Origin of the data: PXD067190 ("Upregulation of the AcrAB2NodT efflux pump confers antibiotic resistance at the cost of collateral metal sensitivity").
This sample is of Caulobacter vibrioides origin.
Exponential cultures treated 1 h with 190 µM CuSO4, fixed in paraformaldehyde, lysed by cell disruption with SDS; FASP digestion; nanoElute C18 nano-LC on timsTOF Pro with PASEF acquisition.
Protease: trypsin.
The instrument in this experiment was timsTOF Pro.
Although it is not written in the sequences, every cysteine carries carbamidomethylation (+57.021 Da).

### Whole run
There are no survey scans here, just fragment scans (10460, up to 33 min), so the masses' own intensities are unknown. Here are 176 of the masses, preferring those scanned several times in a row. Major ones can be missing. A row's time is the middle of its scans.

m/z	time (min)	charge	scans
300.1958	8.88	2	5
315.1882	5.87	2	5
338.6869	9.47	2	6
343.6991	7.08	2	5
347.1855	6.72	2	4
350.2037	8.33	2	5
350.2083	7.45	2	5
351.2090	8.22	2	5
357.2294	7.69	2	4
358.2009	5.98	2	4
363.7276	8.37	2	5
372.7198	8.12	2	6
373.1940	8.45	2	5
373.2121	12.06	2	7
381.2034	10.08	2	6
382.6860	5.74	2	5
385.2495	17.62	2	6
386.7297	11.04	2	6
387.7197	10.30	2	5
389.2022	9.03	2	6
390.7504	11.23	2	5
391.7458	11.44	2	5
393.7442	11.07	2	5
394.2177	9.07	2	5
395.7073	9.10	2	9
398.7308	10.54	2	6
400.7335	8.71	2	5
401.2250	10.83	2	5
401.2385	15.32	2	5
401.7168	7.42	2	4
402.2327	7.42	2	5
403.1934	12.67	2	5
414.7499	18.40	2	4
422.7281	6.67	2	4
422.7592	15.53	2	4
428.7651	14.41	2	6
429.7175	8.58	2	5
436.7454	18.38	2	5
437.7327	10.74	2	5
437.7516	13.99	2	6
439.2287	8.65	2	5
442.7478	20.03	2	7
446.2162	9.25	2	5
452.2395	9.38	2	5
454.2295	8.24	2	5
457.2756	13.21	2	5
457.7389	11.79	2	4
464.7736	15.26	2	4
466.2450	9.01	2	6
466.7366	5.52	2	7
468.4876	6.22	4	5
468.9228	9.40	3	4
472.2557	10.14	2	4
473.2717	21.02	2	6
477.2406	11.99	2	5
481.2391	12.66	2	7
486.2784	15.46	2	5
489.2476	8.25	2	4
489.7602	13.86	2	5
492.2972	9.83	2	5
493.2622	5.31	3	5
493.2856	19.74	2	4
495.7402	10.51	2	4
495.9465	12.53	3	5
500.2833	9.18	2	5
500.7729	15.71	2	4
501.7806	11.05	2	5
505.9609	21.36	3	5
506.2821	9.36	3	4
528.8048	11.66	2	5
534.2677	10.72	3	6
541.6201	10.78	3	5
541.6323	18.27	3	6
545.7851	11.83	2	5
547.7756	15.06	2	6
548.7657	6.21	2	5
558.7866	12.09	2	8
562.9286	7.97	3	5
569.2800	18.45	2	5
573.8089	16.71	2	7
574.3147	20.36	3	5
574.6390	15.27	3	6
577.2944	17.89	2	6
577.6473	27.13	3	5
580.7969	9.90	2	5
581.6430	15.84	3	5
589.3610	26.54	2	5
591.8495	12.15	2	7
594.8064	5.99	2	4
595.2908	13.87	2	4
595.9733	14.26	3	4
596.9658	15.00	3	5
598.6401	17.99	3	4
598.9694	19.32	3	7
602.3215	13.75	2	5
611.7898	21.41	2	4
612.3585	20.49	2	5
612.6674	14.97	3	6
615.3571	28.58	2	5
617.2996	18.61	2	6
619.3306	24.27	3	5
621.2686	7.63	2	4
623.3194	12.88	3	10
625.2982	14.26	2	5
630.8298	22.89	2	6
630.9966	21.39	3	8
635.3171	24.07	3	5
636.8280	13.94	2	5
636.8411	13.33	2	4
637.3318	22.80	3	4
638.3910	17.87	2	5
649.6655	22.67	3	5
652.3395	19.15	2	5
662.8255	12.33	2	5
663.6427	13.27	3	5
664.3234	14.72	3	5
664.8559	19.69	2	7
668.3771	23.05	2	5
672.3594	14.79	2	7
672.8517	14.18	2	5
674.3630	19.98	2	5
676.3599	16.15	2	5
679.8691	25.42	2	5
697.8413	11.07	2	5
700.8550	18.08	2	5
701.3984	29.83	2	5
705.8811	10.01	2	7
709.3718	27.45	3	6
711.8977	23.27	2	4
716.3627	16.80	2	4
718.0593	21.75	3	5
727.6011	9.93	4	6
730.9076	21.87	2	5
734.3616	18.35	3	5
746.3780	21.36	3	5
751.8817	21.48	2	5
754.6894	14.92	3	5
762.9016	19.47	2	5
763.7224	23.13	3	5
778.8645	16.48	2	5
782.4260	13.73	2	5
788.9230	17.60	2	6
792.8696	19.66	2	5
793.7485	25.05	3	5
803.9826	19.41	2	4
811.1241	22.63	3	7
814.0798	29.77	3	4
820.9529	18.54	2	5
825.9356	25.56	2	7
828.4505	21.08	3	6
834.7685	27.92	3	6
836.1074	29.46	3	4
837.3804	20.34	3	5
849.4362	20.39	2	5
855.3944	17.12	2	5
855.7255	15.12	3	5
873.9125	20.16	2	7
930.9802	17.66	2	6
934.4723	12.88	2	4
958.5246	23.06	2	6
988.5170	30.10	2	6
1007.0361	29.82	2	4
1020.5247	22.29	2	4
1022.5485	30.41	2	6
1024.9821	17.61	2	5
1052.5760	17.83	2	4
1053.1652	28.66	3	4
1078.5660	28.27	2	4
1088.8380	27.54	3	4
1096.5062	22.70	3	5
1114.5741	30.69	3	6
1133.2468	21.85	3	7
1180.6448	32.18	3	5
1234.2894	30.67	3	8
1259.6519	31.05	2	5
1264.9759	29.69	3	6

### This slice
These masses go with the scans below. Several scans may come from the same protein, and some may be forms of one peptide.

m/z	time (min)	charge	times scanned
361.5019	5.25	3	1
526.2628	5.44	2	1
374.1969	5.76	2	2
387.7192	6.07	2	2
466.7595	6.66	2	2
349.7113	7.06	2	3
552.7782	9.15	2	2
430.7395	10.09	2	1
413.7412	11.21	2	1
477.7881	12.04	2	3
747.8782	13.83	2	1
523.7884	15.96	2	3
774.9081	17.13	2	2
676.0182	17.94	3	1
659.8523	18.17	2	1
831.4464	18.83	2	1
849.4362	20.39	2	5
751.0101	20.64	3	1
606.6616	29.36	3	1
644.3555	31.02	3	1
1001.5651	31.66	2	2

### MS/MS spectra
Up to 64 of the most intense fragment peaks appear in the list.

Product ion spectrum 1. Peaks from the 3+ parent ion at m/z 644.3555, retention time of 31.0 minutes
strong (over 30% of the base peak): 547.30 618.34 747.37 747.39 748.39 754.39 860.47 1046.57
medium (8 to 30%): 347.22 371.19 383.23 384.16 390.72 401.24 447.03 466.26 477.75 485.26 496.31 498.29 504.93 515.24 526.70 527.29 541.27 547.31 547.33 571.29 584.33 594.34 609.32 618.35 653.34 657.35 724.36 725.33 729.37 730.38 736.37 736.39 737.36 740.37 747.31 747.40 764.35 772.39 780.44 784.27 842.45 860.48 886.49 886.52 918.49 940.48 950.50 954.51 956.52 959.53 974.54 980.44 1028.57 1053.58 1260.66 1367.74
Fragment annotation:
mz,ion
347.22,y3
401.24,int(TLSV)
547.31,y5
584.33,b5
618.35,y6
653.34,b6-H2O
729.37,y7-H2O
747.39,y7
754.39,b7-H2O
842.45,y8-H2O
860.47,y8
954.51,b9-H2O
959.53,y9
1028.57,y10-H2O
1046.57,y10
1053.58,b10-H2O
Top hit: LVEELSTLSVLEAAELSK
Assignment confidence: good, 90%
Source protein: Large ribosomal subunit protein bL12 (rplL, Q9AAU7)

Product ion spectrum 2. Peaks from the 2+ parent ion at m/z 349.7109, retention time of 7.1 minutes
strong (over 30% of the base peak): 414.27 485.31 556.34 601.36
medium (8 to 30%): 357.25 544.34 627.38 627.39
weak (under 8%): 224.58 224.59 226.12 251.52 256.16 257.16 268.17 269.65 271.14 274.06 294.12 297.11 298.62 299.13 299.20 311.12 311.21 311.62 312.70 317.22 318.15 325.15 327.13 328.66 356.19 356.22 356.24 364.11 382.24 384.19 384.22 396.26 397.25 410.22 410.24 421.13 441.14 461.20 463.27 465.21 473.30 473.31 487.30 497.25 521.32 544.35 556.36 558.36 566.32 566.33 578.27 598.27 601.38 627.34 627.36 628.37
Fragment annotation:
mz,ion
268.17,int(GPL)
271.14,int(AAAG)
357.25,y3
397.25,y4-NH3
414.27,y4
485.31,y5
556.34,y6
627.38,y7
Top hit: AAAAGPLK
Assignment confidence: firm, 99%
Source protein: Glyceraldehyde 3-phosphate dehydrogenase (CC_3248, Q9A3F6)

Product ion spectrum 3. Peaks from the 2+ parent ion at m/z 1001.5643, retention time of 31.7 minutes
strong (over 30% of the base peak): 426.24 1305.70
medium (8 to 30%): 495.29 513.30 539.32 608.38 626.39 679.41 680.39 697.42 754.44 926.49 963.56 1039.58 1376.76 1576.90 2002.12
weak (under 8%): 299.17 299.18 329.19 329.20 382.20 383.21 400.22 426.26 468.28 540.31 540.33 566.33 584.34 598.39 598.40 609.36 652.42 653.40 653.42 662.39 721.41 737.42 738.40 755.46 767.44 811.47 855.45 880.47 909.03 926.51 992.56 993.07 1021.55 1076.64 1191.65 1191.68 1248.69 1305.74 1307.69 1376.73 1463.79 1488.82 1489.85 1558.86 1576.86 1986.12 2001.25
Fragment annotation:
mz,ion
299.17,b3
329.20,y3
382.20,b4-H2O
400.22,b4
426.24,y4
495.29,b5-H2O
513.30,b5
539.32,y5
598.39,a6
608.38,b6-H2O
609.36,b6-NH3
626.39,b6
652.42,y6
679.41,b7-H2O
680.39,b7-NH3
697.42,b7
737.42,b8-NH3
754.44,b8
767.44,y7
811.47,b9
909.03,y18++
926.49,b10
963.56,y9
992.56,precursor-H2O++
993.07,precursor-NH3++
1039.58,b11
1076.64,y10
1191.68,y11
1248.69,y12
1305.70,y13
1376.76,y14
1463.79,b15
1489.85,y15
1558.86,b16-H2O
1576.90,b16
2002.12,precursor
Top hit: NALTLLAGGDLPVDLLPPGR
Assignment confidence: firm, 99%
Source protein: Efflux system protein (CC_0806, Q9AA05)

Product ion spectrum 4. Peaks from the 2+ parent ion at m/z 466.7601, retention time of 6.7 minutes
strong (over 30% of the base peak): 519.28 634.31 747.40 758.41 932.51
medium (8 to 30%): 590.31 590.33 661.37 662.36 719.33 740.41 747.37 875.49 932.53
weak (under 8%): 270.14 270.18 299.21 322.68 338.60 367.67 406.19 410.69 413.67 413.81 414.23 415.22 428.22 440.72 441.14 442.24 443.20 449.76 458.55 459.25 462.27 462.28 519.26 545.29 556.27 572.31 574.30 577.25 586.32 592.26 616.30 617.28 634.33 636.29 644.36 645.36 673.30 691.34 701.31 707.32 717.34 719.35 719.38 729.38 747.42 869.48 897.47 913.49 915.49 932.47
Fragment annotation:
mz,ion
299.21,b3
414.23,b4
462.27,y4
519.28,y5
616.30,y6-H2O
617.28,y6-NH3
634.31,y6
729.38,y7-H2O
747.40,y7
758.41,b8
875.49,y8
932.51,precursor
Top hit: GKLDGSSIR
Assignment confidence: firm, 99%
Source protein: Glyceraldehyde 3-phosphate dehydrogenase (CC_3248, Q9A3F6)

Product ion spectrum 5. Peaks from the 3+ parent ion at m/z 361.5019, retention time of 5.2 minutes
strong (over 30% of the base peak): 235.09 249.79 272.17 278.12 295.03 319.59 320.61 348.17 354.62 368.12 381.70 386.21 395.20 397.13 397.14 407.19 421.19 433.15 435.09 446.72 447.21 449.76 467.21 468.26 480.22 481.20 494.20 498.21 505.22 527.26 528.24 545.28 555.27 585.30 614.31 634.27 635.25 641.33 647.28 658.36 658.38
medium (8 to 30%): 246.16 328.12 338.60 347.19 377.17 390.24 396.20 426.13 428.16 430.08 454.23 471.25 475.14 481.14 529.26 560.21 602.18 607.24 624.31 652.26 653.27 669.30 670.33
Fragment annotation:
mz,ion
246.16,y2
446.72,y8-H2O++
447.21,y8-NH3++
528.24,y5-NH3
545.28,y5
634.27,b6-H2O
635.25,b6-NH3
641.33,y6-NH3
652.26,b6
658.36,y6
Top hit: GDDHLNNAAR
Assignment confidence: good, 90%
Source protein: Glutamate--tRNA ligase (gltX, Q9A721)

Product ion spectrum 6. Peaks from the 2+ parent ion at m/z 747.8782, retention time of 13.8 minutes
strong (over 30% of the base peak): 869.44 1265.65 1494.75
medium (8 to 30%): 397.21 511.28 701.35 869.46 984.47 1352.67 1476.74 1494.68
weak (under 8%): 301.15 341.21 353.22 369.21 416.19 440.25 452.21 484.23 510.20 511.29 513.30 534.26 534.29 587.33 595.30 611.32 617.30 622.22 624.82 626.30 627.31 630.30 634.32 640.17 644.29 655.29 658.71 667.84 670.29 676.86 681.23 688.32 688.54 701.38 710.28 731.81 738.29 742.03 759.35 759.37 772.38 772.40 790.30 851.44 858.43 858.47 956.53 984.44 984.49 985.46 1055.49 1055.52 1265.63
Fragment annotation:
mz,ion
397.21,int(PLAD)
440.25,b5
484.23,y10-NH3++
511.28,b6
624.82,y13-NH3++
667.84,y14-H2O++
676.86,y14++
701.35,y7
772.40,y8
851.44,y9-H2O
869.44,y9
984.47,y10
1055.52,y11
1265.65,y13
1352.67,y14
1494.75,precursor
Top hit: AASPLADPAPAADTAR
Assignment confidence: good, 90%
Source protein: 7,8-dihydroneopterin aldolase (CCNA_00421, A0A0H3C4M3)

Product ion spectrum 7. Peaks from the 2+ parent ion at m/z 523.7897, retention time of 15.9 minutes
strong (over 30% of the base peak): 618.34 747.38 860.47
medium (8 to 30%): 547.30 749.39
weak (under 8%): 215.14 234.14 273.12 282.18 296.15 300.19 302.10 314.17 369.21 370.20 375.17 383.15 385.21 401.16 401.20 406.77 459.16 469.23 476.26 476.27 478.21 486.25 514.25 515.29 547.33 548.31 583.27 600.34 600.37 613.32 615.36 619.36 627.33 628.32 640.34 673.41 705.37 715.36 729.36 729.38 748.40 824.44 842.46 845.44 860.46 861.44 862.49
Compared with scan 1, this peptide measures about 884.48 Da lighter. Shared peaks include that scan's y5, y6, y7 and y8.
Fragment annotation:
mz,ion
234.14,y2
282.18,b3-H2O
300.19,b3
314.17,int(LEA)
401.16,int(EAAE)
476.27,y4
547.30,y5
618.34,y6
747.38,y7
842.46,y8-H2O
860.47,y8
Top hit: SVLEAAELSK
Assignment confidence: firm, 99%
Source protein: Large ribosomal subunit protein bL12 (rplL, Q9AAU7)

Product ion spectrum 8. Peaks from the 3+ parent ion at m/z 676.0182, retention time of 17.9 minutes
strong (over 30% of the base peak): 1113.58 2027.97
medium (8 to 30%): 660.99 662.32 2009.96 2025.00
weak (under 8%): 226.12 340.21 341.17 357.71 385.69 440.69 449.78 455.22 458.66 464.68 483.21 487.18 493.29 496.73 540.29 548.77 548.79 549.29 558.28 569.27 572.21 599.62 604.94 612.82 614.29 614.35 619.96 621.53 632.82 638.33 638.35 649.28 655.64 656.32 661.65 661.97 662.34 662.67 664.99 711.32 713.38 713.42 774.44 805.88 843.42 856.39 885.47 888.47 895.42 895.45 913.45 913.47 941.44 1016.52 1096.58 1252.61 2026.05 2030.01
Fragment annotation:
mz,ion
548.79,y10-NH3++
549.29,y10-NH3++ iso1
558.28,y5-H2O
612.82,y12-NH3++
638.35,b6-H2O
774.44,y7
885.47,a9
888.47,y8
895.45,b9-H2O
913.47,b9
1016.52,y9
1096.58,y10-NH3
1113.58,y10
1252.61,b12
Top hit: EAKDLVEGAPQNVVENVSK
Assignment confidence: tentative, 60%
Source protein: Large ribosomal subunit protein bL12 (rplL, Q9AAU7), if the peptide is right

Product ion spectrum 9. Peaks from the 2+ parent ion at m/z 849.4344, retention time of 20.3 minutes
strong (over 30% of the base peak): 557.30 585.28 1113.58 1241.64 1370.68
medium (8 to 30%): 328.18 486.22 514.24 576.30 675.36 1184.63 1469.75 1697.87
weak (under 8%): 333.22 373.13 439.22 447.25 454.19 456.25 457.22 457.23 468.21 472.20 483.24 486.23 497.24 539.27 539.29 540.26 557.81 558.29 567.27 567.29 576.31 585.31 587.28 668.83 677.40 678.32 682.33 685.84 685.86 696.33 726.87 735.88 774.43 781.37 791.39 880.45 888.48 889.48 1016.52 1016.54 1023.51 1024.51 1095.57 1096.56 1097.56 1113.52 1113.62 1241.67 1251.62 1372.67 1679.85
Fragment annotation:
mz,ion
328.18,b3
439.22,b4-H2O
447.25,y4
457.23,b4
514.24,b5
557.30,y10++
558.29,y5-H2O
567.27,b6-H2O
576.30,y5
585.28,b6
675.36,y6
682.33,b7
685.84,y13++
726.87,y14-NH3++
774.43,y7
888.48,y8
1016.54,y9
1023.51,b10
1095.57,y10-H2O
1096.56,y10-NH3
1097.56,y10-NH3 iso1
1113.58,y10
1184.63,y11
1241.64,y12
1251.62,b12
1370.68,y13
1469.75,y14
1697.87,precursor
Top hit: DLVEGAPQNVVENVSK
Assignment confidence: firm, 99%
Source protein: Large ribosomal subunit protein bL12 (rplL, Q9AAU7)

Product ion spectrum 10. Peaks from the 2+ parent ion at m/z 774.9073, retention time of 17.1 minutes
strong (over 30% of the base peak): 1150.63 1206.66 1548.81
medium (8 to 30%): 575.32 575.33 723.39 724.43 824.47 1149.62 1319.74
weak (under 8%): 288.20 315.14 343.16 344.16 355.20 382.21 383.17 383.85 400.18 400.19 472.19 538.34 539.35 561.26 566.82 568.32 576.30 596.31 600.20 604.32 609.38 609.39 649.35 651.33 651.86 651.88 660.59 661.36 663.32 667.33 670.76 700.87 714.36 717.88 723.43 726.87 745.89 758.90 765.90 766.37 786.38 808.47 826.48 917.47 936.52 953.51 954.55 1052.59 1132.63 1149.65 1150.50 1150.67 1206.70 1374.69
Fragment annotation:
mz,ion
288.20,y2
343.16,b3
400.18,b4
538.34,y4
566.82,y10-NH3++
575.32,y10++
596.31,b6
609.38,y5
651.86,y12-NH3++
717.88,y13++
723.43,y6
765.90,precursor-H2O++
824.47,y7
953.51,y8
1052.59,y9
1132.63,y10-NH3
1149.65,y10
1206.66,y11
1319.74,y12
1374.69,b13
1548.81,precursor
Top hit: NDLGPVETNAHLLR
Assignment confidence: firm, 99%
Source protein: Glyceraldehyde 3-phosphate dehydrogenase (CC_3248, Q9A3F6)

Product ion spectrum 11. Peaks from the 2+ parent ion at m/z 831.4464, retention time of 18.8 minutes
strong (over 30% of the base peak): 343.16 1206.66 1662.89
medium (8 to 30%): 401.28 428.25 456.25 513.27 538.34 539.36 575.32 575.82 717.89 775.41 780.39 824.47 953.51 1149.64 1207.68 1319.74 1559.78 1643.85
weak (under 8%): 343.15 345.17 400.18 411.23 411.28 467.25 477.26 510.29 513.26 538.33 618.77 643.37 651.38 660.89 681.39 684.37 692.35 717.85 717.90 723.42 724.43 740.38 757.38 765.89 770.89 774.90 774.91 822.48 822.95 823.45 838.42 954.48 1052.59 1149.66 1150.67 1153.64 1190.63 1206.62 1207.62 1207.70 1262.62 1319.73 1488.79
Compared with scan 10, this peptide measures about 113.08 Da heavier. Shared peaks include scan 10's y7, y8, y9, y10, y10++, y11, y12 and y13++. Moved by the same mass: that scan's b3 to 456.25 (b4 here), y2 to 401.28 (y3 here).
Fragment annotation:
mz,ion
343.16,b3
401.28,y3
428.25,a4
456.25,b4
477.26,y8++
513.27,b5
538.34,y4
575.32,y10++
575.82,y10++ iso1
651.38,y12-H2O++
692.35,b7-NH3
717.89,y13++
723.42,y6
765.89,y14-H2O++
774.91,y14++
822.95,precursor-NH3++
823.45,precursor-NH3++ iso1
824.47,y7
838.42,b8
953.51,y8
1052.59,y9
1149.64,y10
1206.66,y11
1319.74,y12
Top hit: INDLGPVETNAHLLR
Assignment confidence: firm, 99%
Source protein: Glyceraldehyde 3-phosphate dehydrogenase (CC_3248, Q9A3F6)

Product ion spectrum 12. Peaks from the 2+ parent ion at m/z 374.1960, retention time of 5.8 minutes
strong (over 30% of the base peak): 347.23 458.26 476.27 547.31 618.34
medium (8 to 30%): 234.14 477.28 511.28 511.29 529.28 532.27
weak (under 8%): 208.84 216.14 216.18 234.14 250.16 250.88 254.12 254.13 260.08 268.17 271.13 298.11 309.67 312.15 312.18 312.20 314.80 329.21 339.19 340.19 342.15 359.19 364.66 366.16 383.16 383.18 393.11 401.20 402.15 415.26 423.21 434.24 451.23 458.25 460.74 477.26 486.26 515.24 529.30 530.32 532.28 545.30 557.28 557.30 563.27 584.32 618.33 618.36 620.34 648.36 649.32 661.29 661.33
Relative to scan 7, the neutral mass is about 299.19 Da lighter. The peaks in common include scan 7's y2, y4, y5 and y6.
Fragment annotation:
mz,ion
216.14,y2-H2O
234.14,y2
254.12,b3-H2O
347.23,y3
383.16,b4-H2O
401.20,int(AELS)
458.26,y4-H2O
476.27,y4
529.30,y5-H2O
547.31,y5
618.34,y6
Top hit: EAAELSK
Assignment confidence: firm, 99%
Source protein: Large ribosomal subunit protein bL12 (rplL, Q9AAU7)

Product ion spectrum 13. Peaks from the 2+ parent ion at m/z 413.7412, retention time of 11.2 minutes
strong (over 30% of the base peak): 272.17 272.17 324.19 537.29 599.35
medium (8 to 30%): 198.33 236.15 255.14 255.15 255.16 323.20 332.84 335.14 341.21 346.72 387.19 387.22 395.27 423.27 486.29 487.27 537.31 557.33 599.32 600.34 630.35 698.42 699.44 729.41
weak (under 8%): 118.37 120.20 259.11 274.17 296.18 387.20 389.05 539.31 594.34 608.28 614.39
Fragment annotation:
mz,ion
255.15,y2-NH3
272.17,y2
323.20,b3-H2O
324.19,b3-NH3
341.21,b3
387.20,y3
537.31,b5-H2O
599.35,y5
698.42,y6
Top hit: QVLVDPR
Assignment confidence: firm, 99%
Source protein: Efflux system protein (CC_0806, Q9AA05)

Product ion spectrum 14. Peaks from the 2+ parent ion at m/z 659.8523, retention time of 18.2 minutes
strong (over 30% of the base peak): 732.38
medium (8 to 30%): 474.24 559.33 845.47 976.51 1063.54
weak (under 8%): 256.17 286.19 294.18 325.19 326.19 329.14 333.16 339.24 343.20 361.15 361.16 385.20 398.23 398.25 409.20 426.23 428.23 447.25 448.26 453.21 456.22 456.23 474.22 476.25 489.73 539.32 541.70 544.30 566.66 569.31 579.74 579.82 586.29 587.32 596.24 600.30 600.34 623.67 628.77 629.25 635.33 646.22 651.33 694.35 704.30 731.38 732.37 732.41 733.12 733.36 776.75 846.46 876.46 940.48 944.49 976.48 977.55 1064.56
Fragment annotation:
mz,ion
256.17,b3
325.19,b4-H2O
343.20,b4
456.23,b5-H2O
474.24,b5
569.31,b6-H2O
579.82,y12-H2O++
587.32,b6
635.33,y7
651.33,precursor-NH3++
732.38,y8
845.47,y9
976.51,y10
1063.54,y11
Top hit: AALSMIPTSTGAAK
Assignment confidence: good, 90%
Source protein: Glyceraldehyde 3-phosphate dehydrogenase (CC_3248, Q9A3F6)

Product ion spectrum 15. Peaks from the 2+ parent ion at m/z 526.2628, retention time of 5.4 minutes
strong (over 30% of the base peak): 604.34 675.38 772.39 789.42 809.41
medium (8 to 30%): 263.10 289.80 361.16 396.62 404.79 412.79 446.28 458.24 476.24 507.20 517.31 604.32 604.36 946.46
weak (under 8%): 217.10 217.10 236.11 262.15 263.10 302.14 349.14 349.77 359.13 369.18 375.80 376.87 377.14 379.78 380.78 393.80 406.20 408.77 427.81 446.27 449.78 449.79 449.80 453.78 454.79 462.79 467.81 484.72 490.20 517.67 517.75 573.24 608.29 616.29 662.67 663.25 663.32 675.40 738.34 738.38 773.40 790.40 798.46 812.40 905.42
Fragment annotation:
mz,ion
263.10,b2
359.13,b3-H2O
377.14,b3
446.27,y5
517.31,y6
517.75,precursor-NH3++
604.34,y7
675.38,y8
772.39,y9-NH3
789.42,y9
905.42,b10
Top hit: DFNASAGGGKK
Assignment confidence: firm, 99%
Source protein: Catalase-peroxidase (katG, O31066)

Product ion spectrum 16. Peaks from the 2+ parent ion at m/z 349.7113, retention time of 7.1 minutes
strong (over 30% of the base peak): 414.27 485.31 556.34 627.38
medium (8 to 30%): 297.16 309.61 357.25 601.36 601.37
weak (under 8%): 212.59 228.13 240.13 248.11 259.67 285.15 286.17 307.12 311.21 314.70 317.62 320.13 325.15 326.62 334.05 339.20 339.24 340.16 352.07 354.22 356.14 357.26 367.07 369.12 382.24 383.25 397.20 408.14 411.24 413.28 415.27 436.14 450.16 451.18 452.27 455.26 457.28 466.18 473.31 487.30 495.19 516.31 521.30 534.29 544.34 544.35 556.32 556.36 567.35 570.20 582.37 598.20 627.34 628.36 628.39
The same precursor as scan 2 and at about the same time. Recurring here: scan 2's y3, y4, y5, y6 and y7.
Fragment annotation:
mz,ion
285.15,b4
297.16,int(AAGP)
339.24,y3-H2O
357.25,y3
414.27,y4
485.31,y5
556.34,y6
627.38,y7
Top hit: AAAAGPLK
Assignment confidence: firm, 99%
Source protein: Glyceraldehyde 3-phosphate dehydrogenase (CC_3248, Q9A3F6)

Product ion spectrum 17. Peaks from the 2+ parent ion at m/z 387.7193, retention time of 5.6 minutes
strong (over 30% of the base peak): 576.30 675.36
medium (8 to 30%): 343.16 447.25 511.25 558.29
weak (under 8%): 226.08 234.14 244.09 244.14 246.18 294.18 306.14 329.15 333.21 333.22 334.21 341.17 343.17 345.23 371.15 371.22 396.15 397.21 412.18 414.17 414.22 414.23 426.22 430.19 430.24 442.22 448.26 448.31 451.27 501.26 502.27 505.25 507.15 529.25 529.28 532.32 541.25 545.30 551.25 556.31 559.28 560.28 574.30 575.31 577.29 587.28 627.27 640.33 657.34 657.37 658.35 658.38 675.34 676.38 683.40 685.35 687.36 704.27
Against scan 9, this peptide measures about 923.43 Da lighter. Recurring here: that scan's y4, y5 and y6.
Fragment annotation:
mz,ion
226.08,int(EN-H2O)
234.14,y2
244.09,int(EN)
333.21,y3
414.23,a4
430.19,int(ENVS)
442.22,b4
447.25,y4
558.29,y5-H2O
576.30,y5
675.36,y6
Top hit: VVENVSK
Assignment confidence: firm, 99%
Source protein: Large ribosomal subunit protein bL12 (rplL, Q9AAU7)

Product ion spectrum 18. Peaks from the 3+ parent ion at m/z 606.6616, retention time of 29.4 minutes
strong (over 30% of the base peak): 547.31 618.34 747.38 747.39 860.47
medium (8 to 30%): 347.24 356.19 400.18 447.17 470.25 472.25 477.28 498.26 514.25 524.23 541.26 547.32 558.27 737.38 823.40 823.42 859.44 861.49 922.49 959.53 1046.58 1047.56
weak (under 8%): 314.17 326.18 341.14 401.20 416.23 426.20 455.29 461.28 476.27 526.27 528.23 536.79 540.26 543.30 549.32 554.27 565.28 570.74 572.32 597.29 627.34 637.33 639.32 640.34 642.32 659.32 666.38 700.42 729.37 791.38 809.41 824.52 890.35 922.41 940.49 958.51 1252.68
Relative to scan 1, the neutral mass is about 113.08 Da lighter. Shared peaks include that scan's y5, y6, y7, y8, y9 and y10.
Fragment annotation:
mz,ion
401.20,int(AELS)
476.27,y4
540.26,b5-H2O
547.31,y5
558.27,b5
618.34,y6
659.32,b6
729.37,y7-H2O
747.39,y7
859.44,b8
860.47,y8
940.49,b9-H2O
958.51,b9
959.53,y9
1046.58,y10
Top hit: VEELSTLSVLEAAELSK
Assignment confidence: firm, 99%
Source protein: Large ribosomal subunit protein bL12 (rplL, Q9AAU7)

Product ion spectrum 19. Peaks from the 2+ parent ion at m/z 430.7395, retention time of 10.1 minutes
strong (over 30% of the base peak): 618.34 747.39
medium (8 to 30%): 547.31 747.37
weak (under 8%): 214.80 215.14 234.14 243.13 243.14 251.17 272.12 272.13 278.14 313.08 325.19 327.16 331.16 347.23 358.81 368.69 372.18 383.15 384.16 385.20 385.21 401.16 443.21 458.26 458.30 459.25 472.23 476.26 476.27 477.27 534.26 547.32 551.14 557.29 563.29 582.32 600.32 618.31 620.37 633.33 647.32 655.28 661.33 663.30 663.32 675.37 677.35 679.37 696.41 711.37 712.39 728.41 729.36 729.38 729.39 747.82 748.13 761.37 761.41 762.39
Against scan 12, the neutral mass is about 113.09 Da heavier. Recurring here: that scan's y2, y3, y4, y5 and y6.
Fragment annotation:
mz,ion
215.14,a2
234.14,y2
243.14,b2
347.23,y3
385.21,b4
401.16,int(EAAE)
458.26,y4-H2O
476.27,y4
547.31,y5
600.32,y6-H2O
618.34,y6
729.38,y7-H2O
747.39,y7
Top hit: LEAAELSK
Assignment confidence: firm, 99%
Source protein: Large ribosomal subunit protein bL12 (rplL, Q9AAU7)

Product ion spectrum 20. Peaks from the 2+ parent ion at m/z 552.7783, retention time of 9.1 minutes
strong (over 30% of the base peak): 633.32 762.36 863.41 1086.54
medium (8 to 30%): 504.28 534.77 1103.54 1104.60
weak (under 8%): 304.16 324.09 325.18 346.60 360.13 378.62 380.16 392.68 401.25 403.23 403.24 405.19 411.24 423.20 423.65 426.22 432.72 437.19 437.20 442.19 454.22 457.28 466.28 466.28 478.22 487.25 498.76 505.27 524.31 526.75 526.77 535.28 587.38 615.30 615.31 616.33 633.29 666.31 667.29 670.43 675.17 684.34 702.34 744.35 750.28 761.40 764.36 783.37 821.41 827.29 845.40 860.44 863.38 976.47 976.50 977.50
Fragment annotation:
mz,ion
304.16,y2
325.18,b3-H2O
403.23,y3
423.20,y7-H2O++
454.22,b4-H2O
487.25,y4-NH3
504.28,y4
615.31,y5-H2O
633.32,y5
702.34,b6
744.35,y6-H2O
762.36,y6
783.37,b7-H2O
845.40,y7-H2O
863.41,y7
976.50,y8
Top hit: QLTEETVER
Assignment confidence: firm, 99%
Source protein: Glutamate--tRNA ligase (gltX, Q9A721)

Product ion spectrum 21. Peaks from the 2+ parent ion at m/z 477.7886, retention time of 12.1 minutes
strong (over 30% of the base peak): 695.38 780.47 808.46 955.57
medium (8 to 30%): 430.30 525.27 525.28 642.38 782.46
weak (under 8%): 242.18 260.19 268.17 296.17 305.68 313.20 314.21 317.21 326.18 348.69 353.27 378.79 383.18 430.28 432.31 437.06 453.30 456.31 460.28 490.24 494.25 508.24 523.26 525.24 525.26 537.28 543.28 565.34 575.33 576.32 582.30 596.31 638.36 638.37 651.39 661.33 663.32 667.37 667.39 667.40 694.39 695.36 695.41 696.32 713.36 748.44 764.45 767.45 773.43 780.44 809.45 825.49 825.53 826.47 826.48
Fragment annotation:
mz,ion
260.19,y2
313.20,b3
317.21,y3
430.30,y4
508.24,b5-NH3
525.28,b5
638.36,b6
642.38,y6
667.39,a7
695.38,b7
780.47,y7-H2O
808.46,b8
Top hit: GVRPDLGLK
Assignment confidence: firm, 99%
Source protein: Large ribosomal subunit protein bL12 (rplL, Q9AAU7)

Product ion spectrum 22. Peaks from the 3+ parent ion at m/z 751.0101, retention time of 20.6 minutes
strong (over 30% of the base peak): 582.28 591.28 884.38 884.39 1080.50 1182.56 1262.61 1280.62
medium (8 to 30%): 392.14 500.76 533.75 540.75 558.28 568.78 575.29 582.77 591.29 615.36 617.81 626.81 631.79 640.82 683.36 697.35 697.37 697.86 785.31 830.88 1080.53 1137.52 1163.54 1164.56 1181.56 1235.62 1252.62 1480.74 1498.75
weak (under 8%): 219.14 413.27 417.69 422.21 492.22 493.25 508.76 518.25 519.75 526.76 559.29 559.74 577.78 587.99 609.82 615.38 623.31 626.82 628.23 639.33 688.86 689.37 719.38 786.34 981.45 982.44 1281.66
Fragment annotation:
mz,ion
492.22,b5
591.28,b6
639.33,y6
830.88,y15++
Top hit: DFGATVVIEGETYDDANAHAR
Assignment confidence: tentative, 60%
Source protein: L-threonine dehydratase catabolic TdcB (CA606_16060, A0A290MNU6), if the peptide is right

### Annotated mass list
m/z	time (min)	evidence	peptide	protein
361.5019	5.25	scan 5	GDDHLNNAAR	gltX
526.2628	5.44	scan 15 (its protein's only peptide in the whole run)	DFNASAGGGKK	katG (rests on one peptide)
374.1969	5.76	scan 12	EAAELSK	rplL
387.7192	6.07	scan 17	VVENVSK	rplL
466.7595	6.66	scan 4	GKLDGSSIR	Glyceraldehyde 3-phosphate dehydrogenase (Q9A3F6)
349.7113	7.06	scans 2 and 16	AAAAGPLK	Glyceraldehyde 3-phosphate dehydrogenase (Q9A3F6)
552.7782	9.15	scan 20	QLTEETVER	gltX
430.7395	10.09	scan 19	LEAAELSK	rplL
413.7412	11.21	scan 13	QVLVDPR	Efflux system protein (Q9AA05)
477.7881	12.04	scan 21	GVRPDLGLK	rplL
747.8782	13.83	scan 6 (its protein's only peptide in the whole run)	AASPLADPAPAADTAR	7,8-dihydroneopterin aldolase (A0A0H3C4M3) (rests on one peptide)
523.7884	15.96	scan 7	SVLEAAELSK	rplL
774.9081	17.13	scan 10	NDLGPVETNAHLLR	Glyceraldehyde 3-phosphate dehydrogenase (Q9A3F6)
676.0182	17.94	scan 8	EAKDLVEGAPQNVVENVSK (uncertain)	rplL, if the peptide is right
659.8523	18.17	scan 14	AALSMIPTSTGAAK	Glyceraldehyde 3-phosphate dehydrogenase (Q9A3F6)
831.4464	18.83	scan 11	INDLGPVETNAHLLR	Glyceraldehyde 3-phosphate dehydrogenase (Q9A3F6)
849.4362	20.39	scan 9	DLVEGAPQNVVENVSK	rplL
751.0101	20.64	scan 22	DFGATVVIEGETYDDANAHAR (uncertain)	L-threonine dehydratase catabolic TdcB (A0A290MNU6), if the peptide is right
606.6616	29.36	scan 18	VEELSTLSVLEAAELSK	rplL
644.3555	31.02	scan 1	LVEELSTLSVLEAAELSK	rplL
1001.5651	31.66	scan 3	NALTLLAGGDLPVDLLPPGR	Efflux system protein (Q9AA05)

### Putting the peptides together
- Scans 1, 7, 9, 12, 17, 18, 19 and 21: 8 peptides of Large ribosomal subunit protein bL12 (rplL, Q9AAU7). These scans cover residues 7-24, 80-88 and 92-107 of its 127 residues. Scan 8 may belong here too.
- Scans 2, 4, 10, 11, 14 and 16: 5 peptides of Glyceraldehyde 3-phosphate dehydrogenase (CC_3248, Q9A3F6). These scans cover residues 34-48, 202-215, 226-234 and 264-271 of its 335 residues.
- Scans 3 and 13: 2 peptides of Efflux system protein (CC_0806, Q9AA05). These scans cover residues 55-61 and 245-264 of its 467 residues.
- Scans 5 and 20: 2 peptides of Glutamate--tRNA ligase (gltX, Q9A721). These scans cover residues 203-212 and 384-392 of its 470 residues.